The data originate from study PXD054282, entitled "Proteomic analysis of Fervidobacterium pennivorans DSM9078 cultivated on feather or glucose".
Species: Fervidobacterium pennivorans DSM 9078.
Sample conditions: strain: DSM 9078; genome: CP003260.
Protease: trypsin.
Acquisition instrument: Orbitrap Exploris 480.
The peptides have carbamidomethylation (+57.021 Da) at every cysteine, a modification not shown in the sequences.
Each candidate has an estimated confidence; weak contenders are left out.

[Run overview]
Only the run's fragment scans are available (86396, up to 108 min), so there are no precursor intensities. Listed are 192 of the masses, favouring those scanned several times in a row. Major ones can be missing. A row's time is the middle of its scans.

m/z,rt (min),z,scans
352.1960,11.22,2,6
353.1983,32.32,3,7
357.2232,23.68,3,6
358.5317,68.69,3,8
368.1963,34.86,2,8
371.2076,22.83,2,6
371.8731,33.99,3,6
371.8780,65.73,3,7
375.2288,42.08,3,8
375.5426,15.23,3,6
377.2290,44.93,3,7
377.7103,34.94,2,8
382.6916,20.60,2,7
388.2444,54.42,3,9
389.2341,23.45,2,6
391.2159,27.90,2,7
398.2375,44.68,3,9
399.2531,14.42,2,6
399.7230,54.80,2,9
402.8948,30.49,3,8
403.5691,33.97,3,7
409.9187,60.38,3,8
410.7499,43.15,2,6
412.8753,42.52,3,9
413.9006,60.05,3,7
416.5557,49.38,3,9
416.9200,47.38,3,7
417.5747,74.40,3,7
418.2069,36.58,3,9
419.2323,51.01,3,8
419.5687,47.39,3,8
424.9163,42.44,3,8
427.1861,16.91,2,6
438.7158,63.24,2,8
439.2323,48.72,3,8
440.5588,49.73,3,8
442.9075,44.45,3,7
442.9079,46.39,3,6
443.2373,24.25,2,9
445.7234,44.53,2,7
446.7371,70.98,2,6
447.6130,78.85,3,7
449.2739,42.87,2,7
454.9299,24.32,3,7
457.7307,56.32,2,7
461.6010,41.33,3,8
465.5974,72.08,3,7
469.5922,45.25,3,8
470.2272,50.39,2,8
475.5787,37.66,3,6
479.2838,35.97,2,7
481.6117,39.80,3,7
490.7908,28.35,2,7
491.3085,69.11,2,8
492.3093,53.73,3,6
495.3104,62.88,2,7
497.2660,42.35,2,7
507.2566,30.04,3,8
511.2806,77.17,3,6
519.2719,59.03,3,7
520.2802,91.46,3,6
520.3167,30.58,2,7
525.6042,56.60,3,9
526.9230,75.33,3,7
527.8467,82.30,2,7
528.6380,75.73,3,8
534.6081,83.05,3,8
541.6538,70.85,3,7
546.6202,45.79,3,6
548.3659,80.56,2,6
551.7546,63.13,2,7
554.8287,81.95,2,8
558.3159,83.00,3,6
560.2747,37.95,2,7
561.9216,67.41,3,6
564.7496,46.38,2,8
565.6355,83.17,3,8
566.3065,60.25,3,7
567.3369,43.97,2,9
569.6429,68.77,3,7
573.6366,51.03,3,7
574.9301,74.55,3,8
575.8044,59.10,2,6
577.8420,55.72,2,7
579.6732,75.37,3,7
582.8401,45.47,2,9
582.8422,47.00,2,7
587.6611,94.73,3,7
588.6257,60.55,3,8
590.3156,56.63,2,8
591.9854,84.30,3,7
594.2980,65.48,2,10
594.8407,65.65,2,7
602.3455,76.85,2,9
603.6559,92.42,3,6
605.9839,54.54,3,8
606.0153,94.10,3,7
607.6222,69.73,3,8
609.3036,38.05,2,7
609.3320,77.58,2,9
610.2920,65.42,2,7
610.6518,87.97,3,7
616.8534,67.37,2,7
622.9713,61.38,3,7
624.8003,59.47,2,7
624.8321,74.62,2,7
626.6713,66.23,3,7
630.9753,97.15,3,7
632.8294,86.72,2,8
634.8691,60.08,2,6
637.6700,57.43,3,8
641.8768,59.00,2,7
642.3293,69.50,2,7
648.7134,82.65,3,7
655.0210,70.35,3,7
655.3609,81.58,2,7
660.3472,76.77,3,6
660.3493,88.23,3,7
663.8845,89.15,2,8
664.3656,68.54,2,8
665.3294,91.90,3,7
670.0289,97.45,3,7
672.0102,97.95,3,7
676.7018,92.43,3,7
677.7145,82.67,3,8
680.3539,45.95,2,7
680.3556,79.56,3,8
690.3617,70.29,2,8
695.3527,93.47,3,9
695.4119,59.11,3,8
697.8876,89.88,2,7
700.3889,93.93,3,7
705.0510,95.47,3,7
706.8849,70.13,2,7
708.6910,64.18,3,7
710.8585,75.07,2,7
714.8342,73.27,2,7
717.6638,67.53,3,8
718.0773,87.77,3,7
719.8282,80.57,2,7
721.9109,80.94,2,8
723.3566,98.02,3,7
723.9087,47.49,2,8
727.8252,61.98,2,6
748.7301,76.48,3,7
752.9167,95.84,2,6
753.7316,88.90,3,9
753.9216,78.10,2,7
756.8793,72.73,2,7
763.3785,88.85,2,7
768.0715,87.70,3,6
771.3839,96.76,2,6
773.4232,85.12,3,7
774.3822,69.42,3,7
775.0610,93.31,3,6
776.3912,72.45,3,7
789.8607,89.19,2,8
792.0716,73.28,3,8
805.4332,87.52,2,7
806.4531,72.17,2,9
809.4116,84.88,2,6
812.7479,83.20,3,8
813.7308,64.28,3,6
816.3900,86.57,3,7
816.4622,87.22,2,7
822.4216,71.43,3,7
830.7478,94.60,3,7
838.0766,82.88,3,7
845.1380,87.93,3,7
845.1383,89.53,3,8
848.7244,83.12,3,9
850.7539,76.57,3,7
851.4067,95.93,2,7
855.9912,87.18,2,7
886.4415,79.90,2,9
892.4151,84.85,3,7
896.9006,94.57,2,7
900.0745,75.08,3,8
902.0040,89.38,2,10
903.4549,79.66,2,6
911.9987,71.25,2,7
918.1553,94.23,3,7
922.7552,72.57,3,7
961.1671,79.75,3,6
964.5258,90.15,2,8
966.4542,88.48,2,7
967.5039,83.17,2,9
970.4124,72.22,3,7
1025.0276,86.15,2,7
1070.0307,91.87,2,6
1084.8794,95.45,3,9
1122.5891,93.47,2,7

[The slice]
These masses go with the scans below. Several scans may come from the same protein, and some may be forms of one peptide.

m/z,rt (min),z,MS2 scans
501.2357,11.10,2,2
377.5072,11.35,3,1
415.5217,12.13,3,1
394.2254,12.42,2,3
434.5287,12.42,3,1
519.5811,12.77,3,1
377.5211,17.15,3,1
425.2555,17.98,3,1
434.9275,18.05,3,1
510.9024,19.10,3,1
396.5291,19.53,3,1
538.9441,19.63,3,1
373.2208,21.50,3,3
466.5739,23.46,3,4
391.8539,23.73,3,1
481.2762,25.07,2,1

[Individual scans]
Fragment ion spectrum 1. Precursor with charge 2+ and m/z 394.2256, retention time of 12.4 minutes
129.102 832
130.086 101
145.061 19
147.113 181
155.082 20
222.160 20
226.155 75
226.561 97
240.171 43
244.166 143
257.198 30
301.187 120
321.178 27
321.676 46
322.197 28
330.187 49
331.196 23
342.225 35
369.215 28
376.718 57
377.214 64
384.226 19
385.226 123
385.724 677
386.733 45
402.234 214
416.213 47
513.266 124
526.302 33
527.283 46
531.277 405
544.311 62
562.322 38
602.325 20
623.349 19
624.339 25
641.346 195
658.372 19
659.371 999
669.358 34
Possible peptides:
  GKRPSDK | 90%
Source protein: Large ribosomal subunit protein uL2 (rplB, H9UD94)
Fragment annotation: 147.113 (y1+); 602.325 (y5+); 342.225 (b3+); 526.302 (b5+); 641.346 (b6+); 321.178 (b6++); 129.102 (y1-H2O+); 130.086 (y1-NH3+); 385.226 (prec-H2O++)
Looks chimeric with: KKETGPK [z=2] - 244.166 (y2+); 257.198 (b2+); 301.187 (y3+); 402.234 (y4+); 531.277 (y5+); 544.311 (b5+); 659.371 (y6+)

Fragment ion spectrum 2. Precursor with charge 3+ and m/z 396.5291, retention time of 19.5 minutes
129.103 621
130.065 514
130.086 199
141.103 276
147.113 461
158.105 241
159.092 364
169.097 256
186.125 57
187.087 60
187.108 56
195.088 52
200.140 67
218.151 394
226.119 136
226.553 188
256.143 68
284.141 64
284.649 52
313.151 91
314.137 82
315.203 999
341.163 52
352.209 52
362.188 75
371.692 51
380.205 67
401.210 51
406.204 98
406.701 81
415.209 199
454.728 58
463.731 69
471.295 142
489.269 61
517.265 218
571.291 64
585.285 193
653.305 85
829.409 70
Possible peptides:
  GKGHHPQSPWG | 99%
Source protein: Large ribosomal subunit protein uL2 (rplB, H9UD94)
Fragment annotation: 186.125 (b2+); 380.205 (b4+); 517.265 (b5+); 371.692 (b7++); 829.409 (b8+); 415.209 (b8++); 463.731 (b9++); 341.163 (y3-H2O+); 653.305 (y6-H2O+); 169.097 (b2-NH3+); 226.119 (b3-NH3+); 406.204 (b8-H2O++); 454.728 (b9-H2O++); 352.209 (a4+); 489.269 (a5+); 313.151 (int. PQS); 159.092 (imm. W)

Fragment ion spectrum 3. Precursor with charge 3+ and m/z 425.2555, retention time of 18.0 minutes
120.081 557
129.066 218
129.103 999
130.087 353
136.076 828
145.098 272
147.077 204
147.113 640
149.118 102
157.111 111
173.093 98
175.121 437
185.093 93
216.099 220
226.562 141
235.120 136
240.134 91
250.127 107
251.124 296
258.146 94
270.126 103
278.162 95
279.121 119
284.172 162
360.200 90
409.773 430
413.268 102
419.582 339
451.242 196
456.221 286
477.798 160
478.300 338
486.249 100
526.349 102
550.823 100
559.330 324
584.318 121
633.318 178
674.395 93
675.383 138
Possible peptides:
  RPSDKFIVRR | 90%
Source protein: Large ribosomal subunit protein uL2 (rplB, H9UD94)
Fragment annotation: 175.121 (y1+); 409.773 (y6++); 559.330 (y9++); 456.221 (b4+); 584.318 (b5+); 157.111 (y1-H2O+); 413.268 (y3-NH3+); 526.349 (y4-NH3+); 419.582 (prec-NH3+++); 120.081 (imm. F)

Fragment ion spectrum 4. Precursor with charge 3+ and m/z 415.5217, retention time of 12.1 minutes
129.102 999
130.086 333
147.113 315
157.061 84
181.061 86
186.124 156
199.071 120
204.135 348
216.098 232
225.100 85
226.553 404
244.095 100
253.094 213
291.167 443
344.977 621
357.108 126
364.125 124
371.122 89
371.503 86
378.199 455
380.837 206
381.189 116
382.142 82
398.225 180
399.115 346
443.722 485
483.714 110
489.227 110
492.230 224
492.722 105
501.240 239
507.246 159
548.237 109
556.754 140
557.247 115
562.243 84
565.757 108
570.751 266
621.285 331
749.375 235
Possible peptides:
  NEDHKNESSGK | 99%
Source protein: Large ribosomal subunit protein uL2 (rplB, H9UD94)
Fragment annotation: 147.113 (y1+); 204.135 (y2+); 291.167 (y3+); 378.199 (y4+); 507.246 (y5+); 621.285 (y6+); 749.375 (y7+); 443.722 (y8++); 501.240 (y9++); 565.757 (y10++); 244.095 (b2+); 129.102 (y1-H2O+); 130.086 (y1-NH3+); 186.124 (y2-H2O+); 489.227 (y5-H2O+); 492.230 (y9-H2O++); 492.722 (y9-NH3++); 556.754 (y10-H2O++); 557.247 (y10-NH3++); 216.098 (a2+); 225.100 (int. DH-CO); 253.094 (int. DH); 381.189 (int. DHK)

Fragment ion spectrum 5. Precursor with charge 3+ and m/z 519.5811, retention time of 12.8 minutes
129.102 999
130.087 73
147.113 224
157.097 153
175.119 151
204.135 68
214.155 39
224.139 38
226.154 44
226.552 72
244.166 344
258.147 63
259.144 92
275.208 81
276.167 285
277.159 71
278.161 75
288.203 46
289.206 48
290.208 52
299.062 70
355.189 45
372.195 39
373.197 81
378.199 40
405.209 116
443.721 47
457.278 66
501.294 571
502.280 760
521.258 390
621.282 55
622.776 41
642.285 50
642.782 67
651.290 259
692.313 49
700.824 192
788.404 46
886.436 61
Against scan 4, the neutral mass is about 312.18 Da heavier. The peaks in common include that scan's y1+, y2+, y4+, y6+ and y8++.
Possible peptides:
  GVVGNEDHKNESSGK | 99%
Source protein: Large ribosomal subunit protein uL2 (rplB, H9UD94)
Fragment annotation: 147.113 (y1+); 204.135 (y2+); 378.199 (y4+); 621.282 (y6+); 886.436 (y8+); 443.721 (y8++); 622.776 (y11++); 651.290 (y12++); 700.824 (y13++); 157.097 (b2+); 130.087 (y1-NH3+); 642.285 (y12-H2O++); 642.782 (y12-NH3++); 692.313 (y13-NH3++); 129.102 (a2+)

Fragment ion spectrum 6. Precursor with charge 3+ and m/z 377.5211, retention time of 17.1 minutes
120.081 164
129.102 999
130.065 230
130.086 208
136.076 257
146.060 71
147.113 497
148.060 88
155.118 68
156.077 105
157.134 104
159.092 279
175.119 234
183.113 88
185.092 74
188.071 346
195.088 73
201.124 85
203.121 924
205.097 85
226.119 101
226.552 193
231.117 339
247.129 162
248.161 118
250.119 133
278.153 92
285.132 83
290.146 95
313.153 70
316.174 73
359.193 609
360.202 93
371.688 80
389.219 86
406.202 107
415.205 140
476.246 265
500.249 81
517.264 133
Compared with scan 2, the neutral mass is about 57.02 Da lighter. Shared peaks include that scan's b5+, b7++ and b8++.
Possible peptides:
  GKGHHPQSPW | 80%
Source protein: Large ribosomal subunit protein uL2 (rplB, H9UD94), if the peptide is right
Fragment annotation: 205.097 (y1+); 517.264 (b5+); 371.688 (b7++); 415.205 (b8++); 226.119 (b3-NH3+); 406.202 (b8-H2O++); 159.092 (imm. W)

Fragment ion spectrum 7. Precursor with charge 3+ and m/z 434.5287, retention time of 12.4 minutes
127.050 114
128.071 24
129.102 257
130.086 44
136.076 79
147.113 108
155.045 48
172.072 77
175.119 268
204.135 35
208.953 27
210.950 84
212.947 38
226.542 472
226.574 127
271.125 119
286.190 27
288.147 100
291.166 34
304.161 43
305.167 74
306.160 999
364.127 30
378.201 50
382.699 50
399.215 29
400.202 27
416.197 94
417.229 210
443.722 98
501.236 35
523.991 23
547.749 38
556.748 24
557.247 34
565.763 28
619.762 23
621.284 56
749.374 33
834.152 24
Against scan 4, this peptide measures about 57.02 Da heavier. The peaks in common include scan 4's y2+, y3+, y4+, y6+, y7+, y8++, y9++ and y10++.
Possible peptides:
  GNEDHKNESSGK | 99%
Source protein: Large ribosomal subunit protein uL2 (rplB, H9UD94)
Fragment annotation: 147.113 (y1+); 204.135 (y2+); 291.166 (y3+); 378.201 (y4+); 621.284 (y6+); 749.374 (y7+); 443.722 (y8++); 501.236 (y9++); 565.763 (y10++); 172.072 (b2+); 129.102 (y1-H2O+); 130.086 (y1-NH3+); 556.748 (y10-H2O++); 557.247 (y10-NH3++); 155.045 (b2-NH3+)

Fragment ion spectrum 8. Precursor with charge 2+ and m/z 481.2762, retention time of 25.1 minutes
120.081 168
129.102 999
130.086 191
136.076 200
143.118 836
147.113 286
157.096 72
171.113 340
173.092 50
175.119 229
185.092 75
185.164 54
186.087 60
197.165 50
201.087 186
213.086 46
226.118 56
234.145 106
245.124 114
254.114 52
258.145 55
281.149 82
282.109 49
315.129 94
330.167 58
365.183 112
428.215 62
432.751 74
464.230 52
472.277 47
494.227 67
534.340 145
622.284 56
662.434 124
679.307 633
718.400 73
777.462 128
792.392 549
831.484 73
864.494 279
Possible peptides:
  PSDKFIVR | 99%
Source protein: Large ribosomal subunit protein uL2 (rplB, H9UD94)
Fragment annotation: 175.119 (y1+); 534.340 (y4+); 662.434 (y5+); 777.462 (y6+); 864.494 (y7+); 432.751 (y7++); 185.092 (b2+); 428.215 (b4+); 282.109 (b3-H2O+); 157.096 (a2+); 472.277 (prec-H2O++); 120.081 (imm. F)

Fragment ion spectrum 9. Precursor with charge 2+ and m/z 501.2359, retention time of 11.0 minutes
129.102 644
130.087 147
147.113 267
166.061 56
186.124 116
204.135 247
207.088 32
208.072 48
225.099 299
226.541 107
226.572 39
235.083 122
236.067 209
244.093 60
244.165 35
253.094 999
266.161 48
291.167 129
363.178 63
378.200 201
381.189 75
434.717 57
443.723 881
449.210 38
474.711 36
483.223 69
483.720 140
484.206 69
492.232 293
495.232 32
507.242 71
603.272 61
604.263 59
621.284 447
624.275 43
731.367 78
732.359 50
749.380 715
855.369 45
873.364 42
Compared with scan 4, this peptide measures about 243.09 Da lighter. The peaks in common include that scan's y1+, y2+, y3+, y4+, y5+, y6+, y7+ and y8++.
Possible peptides:
  DHKNESSGK | 99%
Source protein: Large ribosomal subunit protein uL2 (rplB, H9UD94)
Fragment annotation: 147.113 (y1+); 204.135 (y2+); 291.167 (y3+); 378.200 (y4+); 507.242 (y5+); 621.284 (y6+); 749.380 (y7+); 443.723 (y8++); 253.094 (b2+); 381.189 (b3+); 495.232 (b4+); 624.275 (b5+); 855.369 (b8+); 129.102 (y1-H2O+); 130.087 (y1-NH3+); 186.124 (y2-H2O+); 603.272 (y6-H2O+); 604.263 (y6-NH3+); 731.367 (y7-H2O+); 732.359 (y7-NH3+); 434.717 (y8-H2O++); 235.083 (b2-H2O+); 363.178 (b3-H2O+); 225.099 (a2+); 492.232 (prec-H2O++); 244.093 (int. NE); 266.161 (int. HK)

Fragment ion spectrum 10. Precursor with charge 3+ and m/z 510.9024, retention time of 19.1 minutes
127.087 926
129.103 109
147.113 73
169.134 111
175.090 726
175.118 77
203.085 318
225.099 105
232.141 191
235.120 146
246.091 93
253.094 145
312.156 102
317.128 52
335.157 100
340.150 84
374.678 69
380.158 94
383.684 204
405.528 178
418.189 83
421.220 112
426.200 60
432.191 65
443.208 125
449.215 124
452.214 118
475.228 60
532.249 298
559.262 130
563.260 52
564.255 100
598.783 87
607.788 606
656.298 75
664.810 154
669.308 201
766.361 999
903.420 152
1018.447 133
Possible peptides:
  AMNPVDHPHGGGEGR | 99%
Source protein: Large ribosomal subunit protein uL2 (rplB, H9UD94)
Fragment annotation: 175.118 (y1+); 232.141 (y2+); 475.228 (y5+); 532.249 (y6+); 669.308 (y7+); 335.157 (y7++); 766.361 (y8+); 383.684 (y8++); 903.420 (y9+); 452.214 (y9++); 1018.447 (y10+); 559.262 (y11++); 607.788 (y12++); 405.528 (y12+++); 664.810 (y13++); 203.085 (b2+); 317.128 (b3+); 374.678 (y8-H2O++); 443.208 (y9-H2O++); 598.783 (y12-H2O++); 656.298 (y13-NH3++); 175.090 (a2+); 225.099 (int. DH-CO); 235.120 (int. HP); 246.091 (int. MN); 253.094 (int. DH); 312.156 (int. PVD); 426.200 (int. NPVD); 449.215 (int. PVDH)

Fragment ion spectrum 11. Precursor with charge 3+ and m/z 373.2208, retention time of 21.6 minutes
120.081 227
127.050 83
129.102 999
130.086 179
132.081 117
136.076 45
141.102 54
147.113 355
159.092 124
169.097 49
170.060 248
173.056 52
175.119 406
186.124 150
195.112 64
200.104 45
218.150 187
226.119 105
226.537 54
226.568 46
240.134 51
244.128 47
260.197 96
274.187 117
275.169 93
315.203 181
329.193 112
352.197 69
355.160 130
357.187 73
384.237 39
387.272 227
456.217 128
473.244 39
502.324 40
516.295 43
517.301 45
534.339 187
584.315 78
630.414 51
Relative to scan 8, the neutral mass is about 156.10 Da heavier. The peaks in common include that scan's y1+ and y4+. Moved by the same mass: that scan's b4+ to 584.315 (b5+ here).
Possible peptides:
  RPSDKFIVR | 99%
Source protein: Large ribosomal subunit protein uL2 (rplB, H9UD94)
Fragment annotation: 175.119 (y1+); 274.187 (y2+); 387.272 (y3+); 534.339 (y4+); 456.217 (b4+); 584.315 (b5+); 357.187 (b6-H2O++); 120.081 (imm. F)

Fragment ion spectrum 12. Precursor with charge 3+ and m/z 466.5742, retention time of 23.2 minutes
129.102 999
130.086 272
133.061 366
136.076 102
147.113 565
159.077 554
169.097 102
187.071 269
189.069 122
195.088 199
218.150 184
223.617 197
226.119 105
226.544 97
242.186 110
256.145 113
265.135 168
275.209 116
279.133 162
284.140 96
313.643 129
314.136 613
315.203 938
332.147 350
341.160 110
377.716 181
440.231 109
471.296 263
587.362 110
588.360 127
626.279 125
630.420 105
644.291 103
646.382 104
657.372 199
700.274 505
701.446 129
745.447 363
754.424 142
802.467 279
Possible peptides:
  GHHPQSPWGVPAK | 99%
Source protein: Large ribosomal subunit protein uL2 (rplB, H9UD94)
Fragment annotation: 147.113 (y1+); 218.150 (y2+); 315.203 (y3+); 471.296 (y5+); 657.372 (y6+); 754.424 (y7+); 377.716 (y7++); 195.088 (b2+); 332.147 (b3+); 279.133 (b5++); 644.291 (b6+); 129.102 (y1-H2O+); 130.086 (y1-NH3+); 314.136 (b3-H2O+); 626.279 (b6-H2O+); 313.643 (b6-H2O++); 169.097 (int. PA); 226.119 (int. PQ); 256.145 (int. PW-CO); 284.140 (int. PW); 341.160 (int. PWG); 440.231 (int. PWGV)

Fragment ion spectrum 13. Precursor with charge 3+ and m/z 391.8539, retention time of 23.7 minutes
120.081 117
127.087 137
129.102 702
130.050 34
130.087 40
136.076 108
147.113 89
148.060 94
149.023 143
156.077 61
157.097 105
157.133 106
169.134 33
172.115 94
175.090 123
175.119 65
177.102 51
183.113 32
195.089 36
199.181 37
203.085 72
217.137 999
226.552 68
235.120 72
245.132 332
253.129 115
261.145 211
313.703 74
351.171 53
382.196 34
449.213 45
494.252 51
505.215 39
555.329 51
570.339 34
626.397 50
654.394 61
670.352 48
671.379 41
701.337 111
Possible peptides:
  GVAMNPVDHPH | 80%
Source protein: Large ribosomal subunit protein uL2 (rplB, H9UD94), if the peptide is right
Fragment annotation: 156.077 (y1+); 253.129 (y2+); 505.215 (y4+); 701.337 (y6+); 351.171 (y6++); 157.097 (b2+); 235.120 (y2-H2O+); 129.102 (a2+); 449.213 (int. PVDH)

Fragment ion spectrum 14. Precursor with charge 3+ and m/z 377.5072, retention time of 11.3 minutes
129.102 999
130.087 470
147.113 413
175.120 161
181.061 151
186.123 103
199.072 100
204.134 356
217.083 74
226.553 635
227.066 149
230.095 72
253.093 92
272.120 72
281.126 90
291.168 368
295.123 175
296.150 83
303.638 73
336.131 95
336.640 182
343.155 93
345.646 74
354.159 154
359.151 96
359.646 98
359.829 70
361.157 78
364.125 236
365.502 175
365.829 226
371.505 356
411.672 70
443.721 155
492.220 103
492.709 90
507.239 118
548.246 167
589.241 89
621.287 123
Relative to scan 4, the neutral mass is about 114.04 Da lighter. The peaks in common include scan 4's y1+, y2+, y3+, y5+, y6+ and y8++.
Possible peptides:
  EDHKNESSGK | 99%
Source protein: Large ribosomal subunit protein uL2 (rplB, H9UD94)
Fragment annotation: 147.113 (y1+); 204.134 (y2+); 291.168 (y3+); 507.239 (y5+); 621.287 (y6+); 443.721 (y8++); 296.150 (y8+++); 492.709 (b9++); 129.102 (y1-H2O+); 130.087 (y1-NH3+); 186.123 (y2-H2O+); 227.066 (b2-H2O+); 364.125 (b3-H2O+); 492.220 (b4-H2O+); 303.638 (b5-H2O++); 411.672 (b7-H2O++); 217.083 (a2+); 371.505 (prec-H2O+++); 253.093 (int. DH)

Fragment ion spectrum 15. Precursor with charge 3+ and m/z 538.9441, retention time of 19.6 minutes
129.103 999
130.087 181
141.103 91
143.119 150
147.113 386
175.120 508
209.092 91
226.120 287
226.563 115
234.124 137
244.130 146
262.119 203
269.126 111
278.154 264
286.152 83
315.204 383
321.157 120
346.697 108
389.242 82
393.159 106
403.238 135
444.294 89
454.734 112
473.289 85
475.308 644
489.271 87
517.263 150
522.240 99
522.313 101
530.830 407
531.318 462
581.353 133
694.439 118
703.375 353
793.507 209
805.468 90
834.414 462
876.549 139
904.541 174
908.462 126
Possible peptides:
  GKGHHPQSPW(+31.99)GVPAK | 35%
Source protein: Large ribosomal subunit protein uL2 (rplB, H9UD94), if the peptide is right
Fragment annotation: 147.113 (y1+); 315.204 (y3+); 517.263 (b5+); 129.103 (y1-H2O+); 130.087 (y1-NH3+); 226.120 (b3-NH3+); 908.462 (b9-H2O+); 454.734 (b9-H2O++); 489.271 (a5+)

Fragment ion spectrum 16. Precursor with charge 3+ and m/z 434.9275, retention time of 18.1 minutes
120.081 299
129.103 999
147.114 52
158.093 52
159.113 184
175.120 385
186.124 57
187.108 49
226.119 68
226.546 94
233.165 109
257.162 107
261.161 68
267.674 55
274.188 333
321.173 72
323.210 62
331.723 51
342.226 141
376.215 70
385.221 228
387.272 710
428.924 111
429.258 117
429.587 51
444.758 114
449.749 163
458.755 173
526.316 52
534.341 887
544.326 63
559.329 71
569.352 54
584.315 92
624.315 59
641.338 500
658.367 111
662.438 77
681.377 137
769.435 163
Against scan 11, the neutral mass is about 185.12 Da heavier. The peaks in common include scan 11's y1+, y2+, y3+ and y4+. Shifted by that mass: scan 11's b4+ to 641.338 (b6+ here), b5+ to 769.435 (b7+ here).
Possible peptides:
  GKRPSDKFIVR | 99%
Source protein: Large ribosomal subunit protein uL2 (rplB, H9UD94)
Fragment annotation: 175.120 (y1+); 274.188 (y2+); 387.272 (y3+); 534.341 (y4+); 267.674 (y4++); 662.438 (y5+); 331.723 (y5++); 559.329 (y9++); 186.124 (b2+); 342.226 (b3+); 526.316 (b5+); 641.338 (b6+); 321.173 (b6++); 769.435 (b7+); 385.221 (b7++); 458.755 (b8++); 158.093 (y1-NH3+); 257.162 (y2-NH3+); 323.210 (y5-NH3++); 624.315 (b6-NH3+); 376.215 (b7-H2O++); 449.749 (b8-H2O++); 428.924 (prec-H2O+++); 233.165 (int. FI-CO); 261.161 (int. FI); 120.081 (imm. F); 429.258 (prec-H2O+++ iso1)

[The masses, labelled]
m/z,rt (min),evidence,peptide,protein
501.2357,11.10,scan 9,DHKNESSGK,rplB
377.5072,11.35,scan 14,EDHKNESSGK,rplB
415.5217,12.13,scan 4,NEDHKNESSGK,rplB
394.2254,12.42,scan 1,GKRPSDK,rplB
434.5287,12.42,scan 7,GNEDHKNESSGK,rplB
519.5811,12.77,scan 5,GVVGNEDHKNESSGK,rplB
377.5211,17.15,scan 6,GKGHHPQSPW (uncertain),"rplB, if the peptide is right"
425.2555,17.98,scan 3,RPSDKFIVRR,rplB
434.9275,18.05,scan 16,GKRPSDKFIVR,rplB
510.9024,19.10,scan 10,AMNPVDHPHGGGEGR,rplB
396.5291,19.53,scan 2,GKGHHPQSPWG,rplB
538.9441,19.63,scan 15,GKGHHPQSPW(+31.99)GVPAK (only a guess),"rplB, if the peptide is right"
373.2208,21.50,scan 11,RPSDKFIVR,rplB
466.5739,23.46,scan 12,GHHPQSPWGVPAK,rplB
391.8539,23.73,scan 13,GVAMNPVDHPH (uncertain),"rplB, if the peptide is right"
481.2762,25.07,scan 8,PSDKFIVR,rplB

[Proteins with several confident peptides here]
- Scans 1, 2, 3, 4, 5, 7, 8, 9, 10, 11, 12, 14 and 16: 13 peptides of Large ribosomal subunit protein uL2 (rplB, H9UD94). These scans cover residues 194-208, 225-254 and 261-272 of its 275 residues. Scans 6, 13 and 15 may belong here too.